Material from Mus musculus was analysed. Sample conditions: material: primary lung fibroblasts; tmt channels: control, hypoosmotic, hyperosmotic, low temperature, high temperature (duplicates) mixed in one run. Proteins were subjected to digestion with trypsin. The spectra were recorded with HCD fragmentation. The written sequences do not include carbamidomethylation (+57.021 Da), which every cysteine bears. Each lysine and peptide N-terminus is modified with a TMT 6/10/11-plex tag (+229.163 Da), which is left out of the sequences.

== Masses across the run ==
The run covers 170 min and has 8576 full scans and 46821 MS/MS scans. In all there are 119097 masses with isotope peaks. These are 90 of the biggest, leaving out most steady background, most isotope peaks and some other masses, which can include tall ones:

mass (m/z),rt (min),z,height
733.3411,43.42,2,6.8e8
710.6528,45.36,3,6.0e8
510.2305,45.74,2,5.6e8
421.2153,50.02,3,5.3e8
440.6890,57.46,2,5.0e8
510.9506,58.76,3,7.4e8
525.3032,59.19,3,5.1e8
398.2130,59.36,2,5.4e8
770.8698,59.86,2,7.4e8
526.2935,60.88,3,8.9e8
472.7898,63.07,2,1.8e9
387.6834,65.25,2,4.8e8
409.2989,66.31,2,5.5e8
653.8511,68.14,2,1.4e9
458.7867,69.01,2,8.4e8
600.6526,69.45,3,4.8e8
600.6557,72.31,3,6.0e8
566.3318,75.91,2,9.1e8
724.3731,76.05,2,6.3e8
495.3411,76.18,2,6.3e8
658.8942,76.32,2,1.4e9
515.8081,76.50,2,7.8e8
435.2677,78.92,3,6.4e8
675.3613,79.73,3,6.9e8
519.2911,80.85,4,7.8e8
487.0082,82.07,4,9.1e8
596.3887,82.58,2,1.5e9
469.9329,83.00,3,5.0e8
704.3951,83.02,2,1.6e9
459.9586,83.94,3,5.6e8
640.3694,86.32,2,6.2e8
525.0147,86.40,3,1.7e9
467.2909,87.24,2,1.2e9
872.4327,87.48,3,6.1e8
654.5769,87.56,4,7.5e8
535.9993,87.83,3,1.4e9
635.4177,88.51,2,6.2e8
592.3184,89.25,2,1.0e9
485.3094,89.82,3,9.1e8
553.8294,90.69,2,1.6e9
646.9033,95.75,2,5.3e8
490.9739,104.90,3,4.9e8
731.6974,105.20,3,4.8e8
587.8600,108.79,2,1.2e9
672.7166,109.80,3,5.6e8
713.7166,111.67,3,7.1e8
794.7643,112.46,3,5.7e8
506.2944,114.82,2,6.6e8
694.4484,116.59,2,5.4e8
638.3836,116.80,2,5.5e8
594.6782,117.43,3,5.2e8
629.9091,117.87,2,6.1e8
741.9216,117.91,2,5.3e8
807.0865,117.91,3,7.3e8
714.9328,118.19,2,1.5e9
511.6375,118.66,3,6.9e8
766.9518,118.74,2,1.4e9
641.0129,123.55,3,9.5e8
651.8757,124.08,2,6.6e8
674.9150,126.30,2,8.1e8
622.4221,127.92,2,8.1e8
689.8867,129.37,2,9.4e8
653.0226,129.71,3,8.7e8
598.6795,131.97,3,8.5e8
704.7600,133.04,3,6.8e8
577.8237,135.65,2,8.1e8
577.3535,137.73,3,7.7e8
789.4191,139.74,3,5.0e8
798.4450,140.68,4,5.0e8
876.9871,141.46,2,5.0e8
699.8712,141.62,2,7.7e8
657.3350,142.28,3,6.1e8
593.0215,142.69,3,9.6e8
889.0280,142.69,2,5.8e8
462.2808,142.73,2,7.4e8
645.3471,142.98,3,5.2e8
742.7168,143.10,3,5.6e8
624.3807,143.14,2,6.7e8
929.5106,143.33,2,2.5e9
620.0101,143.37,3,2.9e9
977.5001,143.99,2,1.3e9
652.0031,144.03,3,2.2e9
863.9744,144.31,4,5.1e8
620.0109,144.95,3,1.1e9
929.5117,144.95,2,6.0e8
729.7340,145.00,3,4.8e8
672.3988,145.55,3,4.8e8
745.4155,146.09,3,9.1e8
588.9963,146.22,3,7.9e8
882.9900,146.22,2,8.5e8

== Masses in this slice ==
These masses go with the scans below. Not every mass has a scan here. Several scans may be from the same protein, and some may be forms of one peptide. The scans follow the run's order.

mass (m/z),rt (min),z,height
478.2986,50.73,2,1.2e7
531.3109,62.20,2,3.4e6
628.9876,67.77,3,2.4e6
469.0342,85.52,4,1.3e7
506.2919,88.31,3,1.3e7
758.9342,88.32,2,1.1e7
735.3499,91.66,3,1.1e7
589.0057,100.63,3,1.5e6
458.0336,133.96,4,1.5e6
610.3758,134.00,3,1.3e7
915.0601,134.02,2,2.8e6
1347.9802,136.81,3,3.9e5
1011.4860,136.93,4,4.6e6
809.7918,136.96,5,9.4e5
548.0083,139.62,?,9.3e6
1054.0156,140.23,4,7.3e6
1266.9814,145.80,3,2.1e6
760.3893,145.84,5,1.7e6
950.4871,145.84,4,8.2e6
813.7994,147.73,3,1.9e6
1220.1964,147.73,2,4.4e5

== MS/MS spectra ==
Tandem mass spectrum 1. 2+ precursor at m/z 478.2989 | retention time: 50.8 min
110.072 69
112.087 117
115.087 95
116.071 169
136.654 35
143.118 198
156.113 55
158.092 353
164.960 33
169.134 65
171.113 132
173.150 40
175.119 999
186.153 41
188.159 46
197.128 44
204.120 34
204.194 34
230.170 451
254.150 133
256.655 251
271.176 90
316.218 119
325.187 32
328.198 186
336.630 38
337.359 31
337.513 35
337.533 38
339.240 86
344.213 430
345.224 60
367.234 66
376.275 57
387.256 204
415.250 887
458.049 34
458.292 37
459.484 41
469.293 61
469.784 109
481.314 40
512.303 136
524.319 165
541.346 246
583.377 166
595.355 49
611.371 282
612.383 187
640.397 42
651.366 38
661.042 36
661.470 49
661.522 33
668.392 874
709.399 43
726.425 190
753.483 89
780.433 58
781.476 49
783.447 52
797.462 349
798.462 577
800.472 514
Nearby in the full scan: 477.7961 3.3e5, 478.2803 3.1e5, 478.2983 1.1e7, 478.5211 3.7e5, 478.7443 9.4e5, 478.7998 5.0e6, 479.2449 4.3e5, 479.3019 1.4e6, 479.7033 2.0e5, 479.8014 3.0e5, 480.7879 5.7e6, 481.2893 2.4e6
Assignment: NAPVGIR, 99%
Fragment matches:
- immonium R-NH3, 112.087
- int(GI-CO), 143.118
- y1-NH3, 158.092
- int(PV-CO), 169.134
- int(GI), 171.113
- y1, 175.119
- int(PV), 197.128
- tag ion, 230.170
- int(PVG), 254.150
- y5++, 271.176
- a1, 316.218
- int(APVG), 325.187
- y3-NH3, 328.198
- b1, 344.213
- y3, 345.224
- int(PVGI), 367.234
- a2, 387.256
- b2, 415.250
- parent-H2O++, 469.293
- parent-NH3++, 469.784
- b3, 512.303
- y5-NH3, 524.319
- y5, 541.346
- a4, 583.377
- y6-NH3, 595.355
- b4, 611.371
- y6, 612.383
- a5, 640.397
- b5-NH3, 651.366
- b5, 668.392
- a6, 753.483
- b6, 781.476

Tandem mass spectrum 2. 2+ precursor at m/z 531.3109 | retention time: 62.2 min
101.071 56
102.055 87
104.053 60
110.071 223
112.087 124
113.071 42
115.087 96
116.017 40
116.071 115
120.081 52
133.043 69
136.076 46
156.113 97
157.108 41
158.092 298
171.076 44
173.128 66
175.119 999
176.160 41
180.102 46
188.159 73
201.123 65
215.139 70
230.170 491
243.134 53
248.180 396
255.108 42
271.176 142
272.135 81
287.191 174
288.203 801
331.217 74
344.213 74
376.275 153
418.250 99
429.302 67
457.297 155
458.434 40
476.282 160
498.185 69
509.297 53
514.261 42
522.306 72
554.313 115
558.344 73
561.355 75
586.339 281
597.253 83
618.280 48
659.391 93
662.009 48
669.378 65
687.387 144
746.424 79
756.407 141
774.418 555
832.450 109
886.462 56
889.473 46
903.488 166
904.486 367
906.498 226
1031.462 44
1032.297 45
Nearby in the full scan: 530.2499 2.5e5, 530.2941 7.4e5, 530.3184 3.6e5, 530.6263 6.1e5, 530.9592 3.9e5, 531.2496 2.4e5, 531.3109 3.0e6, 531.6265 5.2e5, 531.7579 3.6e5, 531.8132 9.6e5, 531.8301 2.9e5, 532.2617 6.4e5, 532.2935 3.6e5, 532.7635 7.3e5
Assignment: GGLETSLR, 99%
Fragment matches:
- immonium E, 102.055
- immonium R-NH3, 112.087
- y1-H2O, 157.108
- y1-NH3, 158.092
- int(SL-CO), 173.128
- y1, 175.119
- int(SL), 201.123
- int(LE-CO), 215.139
- tag ion, 230.170
- int(LE), 243.134
- y2-NH3, 271.176
- b1, 287.191
- y2, 288.203
- b2, 344.213
- a3, 429.302
- b3, 457.297
- y4, 476.282
- parent-H2O++, 522.306
- a4, 558.344
- b4, 586.339
- a5, 659.391
- b5-H2O, 669.378
- b5, 687.387
- a6, 746.424
- b6-H2O, 756.407
- b6, 774.418

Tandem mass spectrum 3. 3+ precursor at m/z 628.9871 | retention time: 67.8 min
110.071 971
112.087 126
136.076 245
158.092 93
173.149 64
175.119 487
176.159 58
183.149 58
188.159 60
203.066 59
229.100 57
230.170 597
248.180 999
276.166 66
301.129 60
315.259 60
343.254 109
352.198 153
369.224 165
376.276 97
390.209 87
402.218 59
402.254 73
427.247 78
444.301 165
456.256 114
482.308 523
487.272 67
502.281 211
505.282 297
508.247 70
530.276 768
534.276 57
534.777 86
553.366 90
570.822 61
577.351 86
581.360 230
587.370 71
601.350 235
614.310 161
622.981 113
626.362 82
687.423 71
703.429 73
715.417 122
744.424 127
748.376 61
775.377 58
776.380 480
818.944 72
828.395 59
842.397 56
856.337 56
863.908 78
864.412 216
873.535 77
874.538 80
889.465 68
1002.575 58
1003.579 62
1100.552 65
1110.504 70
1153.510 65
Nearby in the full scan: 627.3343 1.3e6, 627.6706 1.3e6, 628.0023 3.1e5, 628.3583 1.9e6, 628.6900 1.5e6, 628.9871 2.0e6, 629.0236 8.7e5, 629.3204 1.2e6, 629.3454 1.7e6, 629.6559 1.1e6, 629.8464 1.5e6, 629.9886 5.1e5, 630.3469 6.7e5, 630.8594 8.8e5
Assignment: SSTPLPTVSSSAENTR + a sodium ion in place of a proton (+21.982 Da) (site open), 40%
Fragment matches:
- immonium R-NH3, 112.087
- y1-NH3, 158.092
- y1, 175.119
- tag ion, 230.170
- y2, 276.166
- y3, 390.209
- b3-H2O, 487.272
- b3, 505.282
- parent-H2O+++, 622.981
- a5, 687.423
- b5, 715.417
- y8-NH3, 856.337
- y11-NH3, 1153.510

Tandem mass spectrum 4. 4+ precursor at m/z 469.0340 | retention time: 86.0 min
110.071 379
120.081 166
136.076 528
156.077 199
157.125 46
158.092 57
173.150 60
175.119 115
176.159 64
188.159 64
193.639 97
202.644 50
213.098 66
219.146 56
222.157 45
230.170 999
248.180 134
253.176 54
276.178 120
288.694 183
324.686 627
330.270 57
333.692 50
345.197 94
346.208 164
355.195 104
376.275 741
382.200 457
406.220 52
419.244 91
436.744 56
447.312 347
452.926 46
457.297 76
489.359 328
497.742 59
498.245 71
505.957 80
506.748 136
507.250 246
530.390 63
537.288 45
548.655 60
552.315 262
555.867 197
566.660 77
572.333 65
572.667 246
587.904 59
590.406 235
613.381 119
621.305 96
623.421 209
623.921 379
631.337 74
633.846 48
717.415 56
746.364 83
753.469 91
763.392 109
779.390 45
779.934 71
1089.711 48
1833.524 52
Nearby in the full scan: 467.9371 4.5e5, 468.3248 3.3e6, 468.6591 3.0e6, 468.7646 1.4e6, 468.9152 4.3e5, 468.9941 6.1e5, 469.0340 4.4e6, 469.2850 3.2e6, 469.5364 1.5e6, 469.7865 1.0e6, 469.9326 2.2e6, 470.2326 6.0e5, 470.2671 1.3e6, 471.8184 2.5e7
Assignment: RFDDKYTLK, 99%
Fragment matches:
- immonium F, 120.081
- immonium Y, 136.076
- b1++, 193.639
- tag ion, 230.170
- b3++, 324.686
- y1, 376.275
- b4++, 382.200
- y2, 489.359
- b5-NH3++, 552.315
- y5++, 555.867
- y3, 590.406
- y6++, 613.381
- b3-NH3, 631.337
- b6-NH3++, 633.846
- b4-NH3, 746.364
- y4, 753.469
- b4, 763.392

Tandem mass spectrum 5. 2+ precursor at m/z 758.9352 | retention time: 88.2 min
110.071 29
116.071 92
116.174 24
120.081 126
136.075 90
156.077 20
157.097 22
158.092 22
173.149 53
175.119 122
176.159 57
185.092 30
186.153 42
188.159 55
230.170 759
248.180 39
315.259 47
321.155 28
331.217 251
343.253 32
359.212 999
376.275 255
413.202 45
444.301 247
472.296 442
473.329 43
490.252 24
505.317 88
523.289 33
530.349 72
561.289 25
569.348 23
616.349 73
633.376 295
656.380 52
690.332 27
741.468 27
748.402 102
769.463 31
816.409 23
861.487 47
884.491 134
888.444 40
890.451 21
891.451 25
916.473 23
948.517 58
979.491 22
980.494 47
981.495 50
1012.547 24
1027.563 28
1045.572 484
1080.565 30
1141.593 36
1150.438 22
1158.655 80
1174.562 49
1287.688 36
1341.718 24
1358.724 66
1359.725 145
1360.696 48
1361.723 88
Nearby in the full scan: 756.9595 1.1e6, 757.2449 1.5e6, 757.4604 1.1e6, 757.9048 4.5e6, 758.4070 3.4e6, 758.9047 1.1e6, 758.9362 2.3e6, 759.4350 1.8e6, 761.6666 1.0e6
Assignment: EIPSLDQEK, 99%
Fragment matches:
- int(PS-CO), 157.097
- int(PS), 185.092
- tag ion, 230.170
- a1, 331.217
- b1, 359.212
- y1, 376.275
- int(PSLD), 413.202
- a2, 444.301
- b2, 472.296
- y2, 505.317
- y7++, 523.289
- b3, 569.348
- y3-NH3, 616.349
- y3, 633.376
- b4, 656.380
- a5, 741.468
- y4, 748.402
- b5, 769.463
- y5, 861.487
- b6, 884.491
- y6, 948.517
- b7, 1012.547
- y7-H2O, 1027.563
- y7, 1045.572
- b8, 1141.593
- y8, 1158.655

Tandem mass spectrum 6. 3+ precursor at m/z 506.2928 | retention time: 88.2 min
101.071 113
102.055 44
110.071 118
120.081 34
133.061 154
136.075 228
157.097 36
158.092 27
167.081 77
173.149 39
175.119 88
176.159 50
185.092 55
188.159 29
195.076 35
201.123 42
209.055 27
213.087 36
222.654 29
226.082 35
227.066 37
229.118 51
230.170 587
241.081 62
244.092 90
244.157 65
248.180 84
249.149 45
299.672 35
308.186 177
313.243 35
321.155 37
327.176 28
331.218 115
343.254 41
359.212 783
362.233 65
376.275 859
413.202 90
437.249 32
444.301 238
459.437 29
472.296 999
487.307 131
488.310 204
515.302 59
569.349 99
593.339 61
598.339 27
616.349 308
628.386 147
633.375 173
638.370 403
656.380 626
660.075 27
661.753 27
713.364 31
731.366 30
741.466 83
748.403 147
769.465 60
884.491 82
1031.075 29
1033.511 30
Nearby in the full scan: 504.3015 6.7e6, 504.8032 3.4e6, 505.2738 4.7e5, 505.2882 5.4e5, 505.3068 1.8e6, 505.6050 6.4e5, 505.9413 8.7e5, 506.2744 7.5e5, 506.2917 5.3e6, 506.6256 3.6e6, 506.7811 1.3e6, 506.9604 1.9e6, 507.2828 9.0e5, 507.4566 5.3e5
Same neutral mass as scan 5, in a different charge state and at about the same time. Shared peaks include scan 5's b2, b3, b4, b5, b6, y1, y3 and y4.
Assignment: EIPSLDQEK, 99%
Fragment matches:
- immonium Q, 101.071
- immonium E, 102.055
- int(PS-CO), 157.097
- int(PS-H2O), 167.081
- int(PS), 185.092
- int(SL), 201.123
- int(LD), 229.118
- tag ion, 230.170
- int(DQ), 244.092
- y2-H2O++, 244.157
- y3-H2O++, 308.186
- a1, 331.218
- b1, 359.212
- y1, 376.275
- int(PSLD), 413.202
- a2, 444.301
- b2, 472.296
- y2-H2O, 487.307
- b3, 569.349
- y3-NH3, 616.349
- a4, 628.386
- y3, 633.375
- b4-H2O, 638.370
- b4, 656.380
- a5, 741.466
- y4, 748.403
- b5, 769.465
- b6, 884.491

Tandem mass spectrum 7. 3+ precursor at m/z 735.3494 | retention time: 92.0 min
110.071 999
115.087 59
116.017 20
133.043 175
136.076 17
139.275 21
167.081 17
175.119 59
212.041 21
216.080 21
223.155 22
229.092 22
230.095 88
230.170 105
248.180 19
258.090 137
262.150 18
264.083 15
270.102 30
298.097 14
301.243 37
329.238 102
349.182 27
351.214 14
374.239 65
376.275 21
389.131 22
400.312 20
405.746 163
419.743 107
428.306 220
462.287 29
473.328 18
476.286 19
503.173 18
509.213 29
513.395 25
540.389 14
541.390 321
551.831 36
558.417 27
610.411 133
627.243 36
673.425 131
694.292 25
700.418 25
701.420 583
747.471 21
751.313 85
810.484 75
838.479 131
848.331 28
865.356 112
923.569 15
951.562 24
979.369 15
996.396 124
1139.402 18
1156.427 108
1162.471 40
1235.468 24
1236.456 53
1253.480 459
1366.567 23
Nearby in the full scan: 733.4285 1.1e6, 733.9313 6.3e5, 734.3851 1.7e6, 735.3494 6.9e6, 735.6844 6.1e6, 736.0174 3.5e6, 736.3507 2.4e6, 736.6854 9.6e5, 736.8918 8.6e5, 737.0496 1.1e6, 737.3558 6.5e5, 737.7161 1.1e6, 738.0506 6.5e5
Assignment: VVICHLPCMNGGQCSSR, 99%
Fragment matches:
- immonium H, 110.071
- immonium C(cam), 133.043
- y1, 175.119
- int(NGG), 229.092
- int(PC-CO), 230.095
- tag ion, 230.170
- int(PC), 258.090
- y2, 262.150
- int(CH-CO), 270.102
- int(CH), 298.097
- a1, 301.243
- b1, 329.238
- y3, 349.182
- int(PCM), 389.131
- a2, 400.312
- b5++, 419.743
- b2, 428.306
- b6++, 476.286
- int(PCMN), 503.173
- y4, 509.213
- a3, 513.395
- b3, 541.390
- y11++, 627.243
- a4, 673.425
- y6, 694.292
- b4, 701.420
- y7, 751.313
- a5, 810.484
- b5, 838.479
- y8-NH3, 848.331
- y8, 865.356
- a6, 923.569
- b6, 951.562
- y9-NH3, 979.369
- y9, 996.396
- y10-NH3, 1139.402
- y10, 1156.427
- y11-H2O, 1235.468
- y11-NH3, 1236.456
- y11, 1253.480
- y12, 1366.567

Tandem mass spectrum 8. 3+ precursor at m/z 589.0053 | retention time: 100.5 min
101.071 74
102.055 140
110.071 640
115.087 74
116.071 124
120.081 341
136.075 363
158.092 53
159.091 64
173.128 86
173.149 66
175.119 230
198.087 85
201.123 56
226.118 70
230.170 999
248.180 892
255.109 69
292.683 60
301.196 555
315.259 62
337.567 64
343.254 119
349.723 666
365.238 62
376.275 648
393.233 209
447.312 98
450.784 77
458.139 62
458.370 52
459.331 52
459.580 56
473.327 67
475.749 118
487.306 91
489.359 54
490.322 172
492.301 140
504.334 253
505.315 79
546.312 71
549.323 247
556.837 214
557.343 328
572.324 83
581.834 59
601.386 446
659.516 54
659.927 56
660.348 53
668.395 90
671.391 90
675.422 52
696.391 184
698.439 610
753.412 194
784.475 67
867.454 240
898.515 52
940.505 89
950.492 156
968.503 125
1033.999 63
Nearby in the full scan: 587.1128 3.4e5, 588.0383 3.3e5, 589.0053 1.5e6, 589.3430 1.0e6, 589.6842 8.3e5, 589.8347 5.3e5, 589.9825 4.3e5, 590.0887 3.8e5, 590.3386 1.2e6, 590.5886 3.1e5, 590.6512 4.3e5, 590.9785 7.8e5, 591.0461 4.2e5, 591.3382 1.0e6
Assignment: YVGFGNTVPPQK, 99%
Fragment matches:
- immonium Q, 101.071
- immonium F, 120.081
- immonium Y, 136.075
- int(TV-CO), 173.128
- int(TV), 201.123
- int(PQ), 226.118
- tag ion, 230.170
- y3-NH3++, 292.683
- y3++, 301.196
- y4++, 349.723
- a1, 365.238
- y1, 376.275
- b1, 393.233
- y2-NH3, 487.306
- b2, 492.301
- y2, 504.334
- b3, 549.323
- y3, 601.386
- a4, 668.395
- b4, 696.391
- y4, 698.439
- b5, 753.412
- b6, 867.454
- a7, 940.505
- b7-H2O, 950.492
- b7, 968.503

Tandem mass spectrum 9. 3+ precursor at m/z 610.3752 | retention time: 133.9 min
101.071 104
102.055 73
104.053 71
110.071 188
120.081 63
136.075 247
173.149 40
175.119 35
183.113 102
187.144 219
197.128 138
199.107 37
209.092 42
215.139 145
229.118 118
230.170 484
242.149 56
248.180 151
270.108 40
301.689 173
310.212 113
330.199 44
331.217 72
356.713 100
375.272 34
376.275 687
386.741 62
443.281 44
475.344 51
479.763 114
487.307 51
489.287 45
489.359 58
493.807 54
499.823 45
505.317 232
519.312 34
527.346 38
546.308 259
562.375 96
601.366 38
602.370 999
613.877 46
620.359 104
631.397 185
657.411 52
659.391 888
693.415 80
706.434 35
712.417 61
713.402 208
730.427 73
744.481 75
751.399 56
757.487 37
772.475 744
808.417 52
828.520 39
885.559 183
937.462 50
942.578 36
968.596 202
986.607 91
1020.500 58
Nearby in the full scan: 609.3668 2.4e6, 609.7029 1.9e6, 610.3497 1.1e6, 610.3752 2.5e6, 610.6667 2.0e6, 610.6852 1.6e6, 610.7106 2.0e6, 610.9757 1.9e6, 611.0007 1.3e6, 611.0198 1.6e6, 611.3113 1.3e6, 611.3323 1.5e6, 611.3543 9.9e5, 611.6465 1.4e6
Assignment: TGTGLLLTLQPEK, 99%
Fragment matches:
- immonium Q, 101.071
- immonium E, 102.055
- int(LT-CO), 187.144
- int(LT-H2O), 197.128
- int(LT), 215.139
- tag ion, 230.170
- int(LQ), 242.149
- y3++, 301.689
- b1, 331.217
- y4-H2O++, 356.713
- y1, 376.275
- y2-H2O, 487.307
- b3, 489.287
- y2, 505.317
- b4, 546.308
- y3, 602.370
- a5, 631.397
- b5, 659.391
- y4-H2O, 712.417
- y4-NH3, 713.402
- y4, 730.427
- a6, 744.481
- b6, 772.475
- b7, 885.559
- b8-H2O, 968.596
- b8, 986.607

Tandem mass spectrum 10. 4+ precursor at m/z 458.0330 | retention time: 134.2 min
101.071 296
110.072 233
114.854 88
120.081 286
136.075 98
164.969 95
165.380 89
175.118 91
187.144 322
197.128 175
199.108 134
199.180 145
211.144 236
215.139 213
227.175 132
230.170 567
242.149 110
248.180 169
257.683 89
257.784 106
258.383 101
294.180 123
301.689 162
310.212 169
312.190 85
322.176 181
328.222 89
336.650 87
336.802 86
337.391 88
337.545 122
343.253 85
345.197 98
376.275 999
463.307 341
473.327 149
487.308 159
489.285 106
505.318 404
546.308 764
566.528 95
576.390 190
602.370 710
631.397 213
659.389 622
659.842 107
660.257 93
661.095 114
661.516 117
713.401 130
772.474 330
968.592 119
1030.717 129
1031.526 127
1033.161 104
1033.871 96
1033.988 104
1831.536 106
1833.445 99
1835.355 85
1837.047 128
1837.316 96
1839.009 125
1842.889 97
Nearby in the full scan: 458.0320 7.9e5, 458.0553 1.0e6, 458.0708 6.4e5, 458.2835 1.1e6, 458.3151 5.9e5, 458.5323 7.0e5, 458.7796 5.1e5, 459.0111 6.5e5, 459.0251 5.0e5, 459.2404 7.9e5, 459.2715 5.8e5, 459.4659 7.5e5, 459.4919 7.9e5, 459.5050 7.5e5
The same neutral mass as scan 9, in a different charge state and at about the same time. The peaks in common include scan 9's b3, b4, b5, b6, y1, y2, y3 and y3++.
Assignment: TGTGLLLTLQPEK, 99%
Fragment matches:
- immonium Q, 101.071
- tag ion, 230.170
- y3++, 301.689
- int(LLT-H2O), 310.212
- int(LLT), 328.222
- y1, 376.275
- y2-H2O, 487.308
- b3, 489.285
- y2, 505.318
- b4, 546.308
- y3, 602.370
- a5, 631.397
- b5, 659.389
- y4-NH3, 713.401
- b6, 772.474
- b8-H2O, 968.592

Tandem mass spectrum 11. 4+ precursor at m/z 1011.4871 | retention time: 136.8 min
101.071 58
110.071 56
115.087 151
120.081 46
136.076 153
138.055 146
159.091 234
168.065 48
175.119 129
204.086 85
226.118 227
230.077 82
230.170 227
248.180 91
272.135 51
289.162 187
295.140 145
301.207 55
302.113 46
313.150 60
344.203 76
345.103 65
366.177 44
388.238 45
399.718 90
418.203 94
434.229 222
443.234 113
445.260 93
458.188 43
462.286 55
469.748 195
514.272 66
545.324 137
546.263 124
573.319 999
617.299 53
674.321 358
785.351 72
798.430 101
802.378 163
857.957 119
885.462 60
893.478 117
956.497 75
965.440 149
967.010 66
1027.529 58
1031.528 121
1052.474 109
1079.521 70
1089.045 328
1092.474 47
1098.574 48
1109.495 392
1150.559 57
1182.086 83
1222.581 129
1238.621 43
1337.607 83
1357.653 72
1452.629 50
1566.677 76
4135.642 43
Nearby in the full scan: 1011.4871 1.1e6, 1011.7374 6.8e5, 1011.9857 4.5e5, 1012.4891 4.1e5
Assignment: ASGQPQSAAASGDKAFEDWLNDDLGSYQGAQENR via the M+1 peak, 99%
Fragment matches:
- immonium Q, 101.071
- immonium F, 120.081
- immonium Y, 136.076
- immonium W, 159.091
- y1, 175.119
- int(QP), 226.118
- int(ND), 230.077
- tag ion, 230.170
- y2-NH3, 272.135
- y2, 289.162
- int(PQS-H2O), 295.140
- b1, 301.207
- int(DW), 302.113
- int(PQS), 313.150
- int(NDD), 345.103
- b2, 388.238
- y3, 418.203
- b3, 445.260
- int(LNDD), 458.188
- a4, 545.324
- y4, 546.263
- b4, 573.319
- y5, 617.299
- y6, 674.321
- y7-NH3, 785.351
- b6, 798.430
- y7, 802.378
- b14++, 857.957
- b7, 885.462
- b15++, 893.478
- b8, 956.497
- y8, 965.440
- b16++, 967.010
- b9, 1027.529
- b17++, 1031.528
- y9, 1052.474
- b18++, 1089.045
- y10-NH3, 1092.474
- b10, 1098.574
- y10, 1109.495
- b19++, 1182.086
- y11, 1222.581
- b20++, 1238.621
- y12, 1337.607
- b13, 1357.653
- y13, 1452.629
- y14, 1566.677

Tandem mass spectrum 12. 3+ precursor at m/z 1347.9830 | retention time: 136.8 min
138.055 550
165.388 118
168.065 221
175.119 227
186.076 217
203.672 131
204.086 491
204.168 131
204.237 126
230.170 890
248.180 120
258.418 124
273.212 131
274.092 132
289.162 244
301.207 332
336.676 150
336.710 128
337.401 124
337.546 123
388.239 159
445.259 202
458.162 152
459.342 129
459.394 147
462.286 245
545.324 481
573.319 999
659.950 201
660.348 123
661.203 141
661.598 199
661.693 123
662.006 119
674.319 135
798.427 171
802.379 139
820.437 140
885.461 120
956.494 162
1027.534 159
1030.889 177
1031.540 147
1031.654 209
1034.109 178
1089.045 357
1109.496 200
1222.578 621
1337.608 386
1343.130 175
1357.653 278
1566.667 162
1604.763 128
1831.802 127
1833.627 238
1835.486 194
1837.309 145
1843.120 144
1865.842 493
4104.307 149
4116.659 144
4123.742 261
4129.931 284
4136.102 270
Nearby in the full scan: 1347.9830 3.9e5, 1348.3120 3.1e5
Assignment: ASGQPQSAAASGDKAFEDWLNDDLGSYQGAQENR, 99%
Fragment matches:
- y1, 175.119
- tag ion, 230.170
- a1, 273.212
- y2, 289.162
- b1, 301.207
- b2, 388.239
- b3, 445.259
- a4, 545.324
- b4, 573.319
- y6, 674.319
- b6, 798.427
- y7, 802.379
- b7, 885.461
- b8, 956.494
- b9, 1027.534
- b17++, 1031.540
- b18++, 1089.045
- y10, 1109.496
- y11, 1222.578
- y12, 1337.608
- y21++, 1343.130
- b13, 1357.653
- y14, 1566.667
- y16, 1865.842

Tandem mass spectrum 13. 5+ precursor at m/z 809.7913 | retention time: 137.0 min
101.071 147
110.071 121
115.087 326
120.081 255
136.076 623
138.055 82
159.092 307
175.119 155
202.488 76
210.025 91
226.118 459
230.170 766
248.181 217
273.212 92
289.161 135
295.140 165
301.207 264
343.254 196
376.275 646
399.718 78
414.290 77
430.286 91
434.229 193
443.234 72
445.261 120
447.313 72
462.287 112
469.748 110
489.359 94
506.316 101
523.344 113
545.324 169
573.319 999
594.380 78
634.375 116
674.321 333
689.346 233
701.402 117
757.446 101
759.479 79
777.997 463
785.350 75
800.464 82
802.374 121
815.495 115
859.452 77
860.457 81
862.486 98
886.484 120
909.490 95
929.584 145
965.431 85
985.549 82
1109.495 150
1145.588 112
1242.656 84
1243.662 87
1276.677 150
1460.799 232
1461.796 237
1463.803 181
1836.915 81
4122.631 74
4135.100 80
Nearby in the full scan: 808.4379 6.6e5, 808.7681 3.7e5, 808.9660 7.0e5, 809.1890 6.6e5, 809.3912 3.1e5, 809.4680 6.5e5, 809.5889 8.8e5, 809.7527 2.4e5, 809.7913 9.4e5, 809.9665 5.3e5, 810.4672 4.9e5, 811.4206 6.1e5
Assignment: ASGQPQSAAASGDKAFEDWLNDDLGSYQGAQENR via the M+3 peak, 85%
Fragment matches:
- immonium Q, 101.071
- immonium F, 120.081
- immonium Y, 136.076
- immonium W, 159.092
- y1, 175.119
- tag ion, 230.170
- a1, 273.212
- y2, 289.161
- b1, 301.207
- b3, 445.261
- a4, 545.324
- b4, 573.319
- y6, 674.321
- y7-NH3, 785.350
- y7, 802.374
- y10, 1109.495

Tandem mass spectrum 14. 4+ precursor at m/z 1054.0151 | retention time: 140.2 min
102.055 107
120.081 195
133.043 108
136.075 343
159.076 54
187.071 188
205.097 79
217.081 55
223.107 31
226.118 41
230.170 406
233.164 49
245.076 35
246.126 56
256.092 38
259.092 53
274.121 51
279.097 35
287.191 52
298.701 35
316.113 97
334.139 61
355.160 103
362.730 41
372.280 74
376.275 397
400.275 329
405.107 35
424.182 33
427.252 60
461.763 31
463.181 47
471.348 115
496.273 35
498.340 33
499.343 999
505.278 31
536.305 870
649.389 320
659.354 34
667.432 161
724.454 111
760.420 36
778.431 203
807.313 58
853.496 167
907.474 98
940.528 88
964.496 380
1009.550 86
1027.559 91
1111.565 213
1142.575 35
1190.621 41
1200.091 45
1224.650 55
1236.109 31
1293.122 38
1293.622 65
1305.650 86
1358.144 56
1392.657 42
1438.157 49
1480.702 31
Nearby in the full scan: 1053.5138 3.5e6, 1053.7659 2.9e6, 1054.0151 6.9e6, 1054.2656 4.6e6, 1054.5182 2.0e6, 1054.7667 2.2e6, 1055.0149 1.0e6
Assignment: GLVPAGESSYDTGGENYKDADECLLFGEEICK via the M+2 peak, 98%
Fragment matches:
- immonium E, 102.055
- immonium F, 120.081
- immonium C(cam), 133.043
- immonium Y, 136.075
- int(TG), 159.076
- int(GE), 187.071
- int(FG), 205.097
- int(ES), 217.081
- int(PAG), 226.118
- tag ion, 230.170
- int(DE), 245.076
- int(CL-CO), 246.126
- int(EE), 259.092
- int(CL), 274.121
- int(YD), 279.097
- b1, 287.191
- int(ADE), 316.113
- int(FGE), 334.139
- int(PAGE), 355.160
- a2, 372.280
- y1, 376.275
- b2, 400.275
- int(DEC), 405.107
- int(FGEE), 463.181
- a3, 471.348
- b3, 499.343
- y2, 536.305
- y3, 649.389
- int(KDAD), 659.354
- b5, 667.432
- b6, 724.454
- y4-H2O, 760.420
- y4, 778.431
- b7, 853.496
- y5, 907.474
- b8, 940.528
- y6, 964.496
- b9-H2O, 1009.550
- b9, 1027.559
- y7, 1111.565
- b18++, 1142.575
- b10, 1190.621
- b19++, 1200.091
- y8, 1224.650
- b21++, 1293.122
- b21++ isotope, 1293.622
- b11, 1305.650

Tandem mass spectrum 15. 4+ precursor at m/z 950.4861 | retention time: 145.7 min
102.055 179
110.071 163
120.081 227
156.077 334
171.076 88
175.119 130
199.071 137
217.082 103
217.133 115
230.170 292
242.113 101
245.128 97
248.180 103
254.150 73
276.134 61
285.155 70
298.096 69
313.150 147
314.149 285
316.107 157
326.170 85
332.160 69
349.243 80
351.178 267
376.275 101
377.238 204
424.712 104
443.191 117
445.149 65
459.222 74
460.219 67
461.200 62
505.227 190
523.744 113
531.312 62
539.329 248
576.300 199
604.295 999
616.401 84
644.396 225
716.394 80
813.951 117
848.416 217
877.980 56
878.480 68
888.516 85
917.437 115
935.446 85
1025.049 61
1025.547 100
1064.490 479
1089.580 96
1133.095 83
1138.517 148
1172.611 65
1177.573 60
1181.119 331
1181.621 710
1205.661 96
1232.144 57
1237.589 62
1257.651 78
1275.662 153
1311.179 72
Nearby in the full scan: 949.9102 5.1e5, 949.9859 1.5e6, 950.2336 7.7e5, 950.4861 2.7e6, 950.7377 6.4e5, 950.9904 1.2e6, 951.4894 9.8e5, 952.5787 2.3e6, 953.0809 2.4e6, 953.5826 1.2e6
Assignment: DCVPFSELASTPSGAFFQGISFPEISTRPPLGR via the M+2 peak, 90%
Fragment matches:
- immonium E, 102.055
- immonium F, 120.081
- y1, 175.119
- tag ion, 230.170
- int(PSG), 242.113
- int(GAF), 276.134
- int(PSGA), 313.150
- int(PFS-H2O), 314.149
- int(PFS), 332.160
- int(PSGAF), 460.219
- int(PFSE), 461.200
- b2, 505.227
- y5, 539.329
- a3, 576.300
- b3, 604.295
- y15++, 813.951
- b5, 848.416
- y16++, 877.980
- y16++ isotope, 878.480
- b6-H2O, 917.437
- b6, 935.446
- y18++, 1025.049
- y18++ isotope, 1025.547
- b7, 1064.490
- y22-NH3++, 1172.611
- b8, 1177.573
- y22++, 1181.119
- y22++ isotope, 1181.621
- y11-NH3, 1205.661

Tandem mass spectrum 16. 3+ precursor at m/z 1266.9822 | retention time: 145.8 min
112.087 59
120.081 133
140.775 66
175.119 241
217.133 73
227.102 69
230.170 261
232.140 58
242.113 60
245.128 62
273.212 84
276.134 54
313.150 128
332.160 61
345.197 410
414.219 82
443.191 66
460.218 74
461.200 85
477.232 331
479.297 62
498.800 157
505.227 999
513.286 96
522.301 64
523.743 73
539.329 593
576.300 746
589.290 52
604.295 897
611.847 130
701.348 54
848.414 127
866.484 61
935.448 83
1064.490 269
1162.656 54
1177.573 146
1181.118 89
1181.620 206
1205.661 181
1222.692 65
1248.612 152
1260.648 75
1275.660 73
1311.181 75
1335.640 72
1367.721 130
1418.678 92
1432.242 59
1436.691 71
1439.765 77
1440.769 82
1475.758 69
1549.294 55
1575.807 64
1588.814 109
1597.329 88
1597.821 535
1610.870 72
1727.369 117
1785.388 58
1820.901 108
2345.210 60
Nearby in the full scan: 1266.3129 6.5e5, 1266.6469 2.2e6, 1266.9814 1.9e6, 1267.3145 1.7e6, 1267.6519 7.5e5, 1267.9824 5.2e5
Assignment: DCVPFSELASTPSGAFFQ[+0.9840]GISFPEISTRPPLGR via the M+1 peak, 70%; or DCVPFSELASTPSGAFFQGISFPEISTRPPLGR via the M+2 peak, 20%
The 1 Da shift has two readings: isotope or deamidation.
Fragment matches for the first candidate:
- immonium R-NH3, 112.087
- immonium F, 120.081
- y1, 175.119
- int(PF-CO), 217.133
- int(PE), 227.102
- tag ion, 230.170
- y2, 232.140
- int(PSG), 242.113
- int(PF), 245.128
- int(GAF), 276.134
- int(PSGA), 313.150
- int(PFS), 332.160
- b1, 345.197
- int(PSGAF), 460.218
- int(PFSE), 461.200
- a2, 477.232
- y9++, 498.800
- b2, 505.227
- y5-NH3, 522.301
- y5, 539.329
- a3, 576.300
- b3, 604.295
- y11++, 611.847
- b4, 701.348
- b5, 848.414
- y8-NH3, 866.484
- b6, 935.448
- b7, 1064.490
- b8, 1177.573
- y22++, 1181.620
- y11-NH3, 1205.661
- y11, 1222.692
- b9, 1248.612
- y24++, 1275.660
- y25++, 1311.181
- b10, 1335.640
- y26++, 1367.721
- b11-H2O, 1418.678
- y27++, 1432.242
- b11, 1436.691
- y13-NH3, 1439.765
- y13-NH3 isotope, 1440.769
- y28++, 1475.758
- y29++, 1549.294
- y30-H2O++, 1588.814
- y30++, 1597.821
- y22-NH3, 2345.210

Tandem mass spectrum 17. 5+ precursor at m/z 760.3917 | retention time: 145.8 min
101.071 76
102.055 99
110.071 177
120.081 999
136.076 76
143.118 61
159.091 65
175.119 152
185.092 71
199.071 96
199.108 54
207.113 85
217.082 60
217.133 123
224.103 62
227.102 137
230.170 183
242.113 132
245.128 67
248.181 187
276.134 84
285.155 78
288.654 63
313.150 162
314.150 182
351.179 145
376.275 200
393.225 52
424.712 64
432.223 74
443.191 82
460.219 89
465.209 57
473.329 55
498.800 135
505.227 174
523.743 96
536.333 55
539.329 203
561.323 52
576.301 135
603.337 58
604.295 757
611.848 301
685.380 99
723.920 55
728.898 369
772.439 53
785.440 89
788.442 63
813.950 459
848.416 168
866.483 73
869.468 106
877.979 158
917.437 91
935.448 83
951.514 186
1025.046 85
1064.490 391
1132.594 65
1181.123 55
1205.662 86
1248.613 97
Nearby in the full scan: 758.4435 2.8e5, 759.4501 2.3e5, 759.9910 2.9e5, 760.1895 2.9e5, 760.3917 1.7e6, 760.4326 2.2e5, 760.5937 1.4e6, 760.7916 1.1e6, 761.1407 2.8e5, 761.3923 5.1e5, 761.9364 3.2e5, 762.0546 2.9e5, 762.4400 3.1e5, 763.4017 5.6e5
Assignment: DCVPFSELASTPSGAFFQGISFPEISTRPPLGR via the M+1 peak, 99%
Fragment matches:
- immonium Q, 101.071
- immonium E, 102.055
- immonium F, 120.081
- y1, 175.119
- int(PS), 185.092
- int(SE-H2O), 199.071
- int(TP), 199.108
- int(SE), 217.082
- int(PF-CO), 217.133
- int(PSG-H2O), 224.103
- int(PE), 227.102
- tag ion, 230.170
- int(PSG), 242.113
- int(PF), 245.128
- int(FQ), 276.134
- int(PSGA), 313.150
- int(PSGAF), 460.219
- y9++, 498.800
- b2, 505.227
- y5, 539.329
- a3, 576.301
- y11-NH3++, 603.337
- b3, 604.295
- y11++, 611.848
- y12++, 685.380
- y13++, 728.898
- y14++, 785.440
- y15++, 813.950
- b5, 848.416
- y8-NH3, 866.483
- y16-NH3++, 869.468
- y16++, 877.979
- b6-H2O, 917.437
- b6, 935.448
- y17++, 951.514
- y18++, 1025.046
- b7, 1064.490
- y21++, 1132.594
- y22++, 1181.123
- y11-NH3, 1205.662
- b9, 1248.613

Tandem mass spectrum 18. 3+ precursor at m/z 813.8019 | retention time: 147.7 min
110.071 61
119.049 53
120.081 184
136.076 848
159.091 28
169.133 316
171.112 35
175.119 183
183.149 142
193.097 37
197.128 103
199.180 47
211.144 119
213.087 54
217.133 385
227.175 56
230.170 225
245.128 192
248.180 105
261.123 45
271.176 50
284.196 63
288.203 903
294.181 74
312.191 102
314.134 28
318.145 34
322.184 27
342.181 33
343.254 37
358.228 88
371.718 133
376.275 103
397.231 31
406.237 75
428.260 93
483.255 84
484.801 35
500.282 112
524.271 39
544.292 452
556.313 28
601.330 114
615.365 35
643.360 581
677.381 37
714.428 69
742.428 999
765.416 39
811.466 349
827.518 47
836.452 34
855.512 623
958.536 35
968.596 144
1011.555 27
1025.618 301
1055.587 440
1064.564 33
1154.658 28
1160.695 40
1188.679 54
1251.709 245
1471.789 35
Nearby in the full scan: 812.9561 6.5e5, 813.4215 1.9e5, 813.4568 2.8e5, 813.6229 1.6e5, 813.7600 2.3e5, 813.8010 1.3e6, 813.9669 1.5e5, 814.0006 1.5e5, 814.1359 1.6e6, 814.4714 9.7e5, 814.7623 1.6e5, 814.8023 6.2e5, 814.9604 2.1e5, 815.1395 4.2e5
Assignment: QADVVLLGYPVPFPLTPDIR, 99%
Fragment matches:
- immonium F, 120.081
- immonium Y, 136.076
- int(PV-CO), 169.133
- int(LG), 171.112
- y1, 175.119
- int(PL-CO), 183.149
- int(PV), 197.128
- int(LL-CO), 199.180
- int(PL), 211.144
- int(PD), 213.087
- int(PF-CO), 217.133
- int(LL), 227.175
- tag ion, 230.170
- int(PF), 245.128
- int(YP), 261.123
- y2-NH3, 271.176
- int(LLG), 284.196
- y2, 288.203
- int(PVP), 294.181
- int(PLT), 312.191
- int(TPD), 314.134
- int(GYP), 318.145
- int(PFP), 342.181
- b1, 358.228
- y7-H2O++, 397.231
- y7++, 406.237
- y4-NH3, 483.255
- y4, 500.282
- int(PLTPD), 524.271
- b3, 544.292
- int(PFPLT), 556.313
- y5, 601.330
- a4, 615.365
- b4, 643.360
- a5, 714.428
- b5, 742.428
- y7, 811.466
- a6, 827.518
- b6, 855.512
- y8, 958.536
- b7, 968.596
- b8, 1025.618
- y9, 1055.587
- y10, 1154.658
- b9, 1188.679
- y11, 1251.709
- y13, 1471.789

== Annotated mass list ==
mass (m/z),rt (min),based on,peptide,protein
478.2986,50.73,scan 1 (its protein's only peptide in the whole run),NAPVGIR,Timm17b (rests on one peptide)
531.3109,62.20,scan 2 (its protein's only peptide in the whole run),GGLETSLR,Lrrc32 (or a close relative) (rests on one peptide)
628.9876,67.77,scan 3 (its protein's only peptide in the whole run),"SSTPLPTVSSSAENTR plus a sodium ion in place of a proton (+21.982 Da), site not determined (only a guess)","Tmpo, if the peptide is right (rests on one peptide)"
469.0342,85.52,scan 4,RFDDKYTLK,Spcs2
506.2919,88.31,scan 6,EIPSLDQEK,Ltbp1
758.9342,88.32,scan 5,EIPSLDQEK,Ltbp1
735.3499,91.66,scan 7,VVICHLPCMNGGQCSSR,Ltbp1
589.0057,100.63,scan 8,YVGFGNTVPPQK,Arfgap1
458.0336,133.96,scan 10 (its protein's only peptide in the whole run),TGTGLLLTLQPEK,Gba1 (rests on one peptide)
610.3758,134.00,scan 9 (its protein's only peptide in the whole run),TGTGLLLTLQPEK,Gba1 (rests on one peptide)
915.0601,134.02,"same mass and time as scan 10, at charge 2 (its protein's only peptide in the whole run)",TGTGLLLTLQPEK,Gba1 (rests on one peptide)
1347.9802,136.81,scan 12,ASGQPQSAAASGDKAFEDWLNDDLGSYQGAQENR,Arfgap1
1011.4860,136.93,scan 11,ASGQPQSAAASGDKAFEDWLNDDLGSYQGAQENR via the M+1 peak,Arfgap1
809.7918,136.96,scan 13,ASGQPQSAAASGDKAFEDWLNDDLGSYQGAQENR via the M+3 peak,Arfgap1
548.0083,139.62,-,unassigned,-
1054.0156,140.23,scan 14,GLVPAGESSYDTGGENYKDADECLLFGEEICK via the M+2 peak,Ltbp1
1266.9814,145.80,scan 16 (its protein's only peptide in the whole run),DCVPFSELASTPSGAFFQ[+0.9840]GISFPEISTRPPLGR via the M+1 peak (uncertain),Tmpo (rests on one peptide)
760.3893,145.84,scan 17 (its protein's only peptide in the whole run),DCVPFSELASTPSGAFFQGISFPEISTRPPLGR via the M+1 peak,Tmpo (rests on one peptide)
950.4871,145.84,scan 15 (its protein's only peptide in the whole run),DCVPFSELASTPSGAFFQGISFPEISTRPPLGR via the M+2 peak,Tmpo (rests on one peptide)
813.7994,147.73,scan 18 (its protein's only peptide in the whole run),QADVVLLGYPVPFPLTPDIR,Pgghg (rests on one peptide)
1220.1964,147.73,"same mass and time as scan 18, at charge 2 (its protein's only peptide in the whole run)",QADVVLLGYPVPFPLTPDIR,Pgghg (rests on one peptide)

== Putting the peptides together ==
- Scans 5, 6, 7 and 14: 3 peptides of Latent-transforming growth factor beta-binding protein 1 (Ltbp1, Q8CG19). These scans cover residues 392-408, 799-807 and 1397-1428 of its 1712 residues.
- Scans 8, 11, 12 and 13: 2 peptides of ADP-ribosylation factor GTPase-activating protein 1 (Arfgap1, Q9EPJ9). These scans cover residues 149-194 of its 414 residues.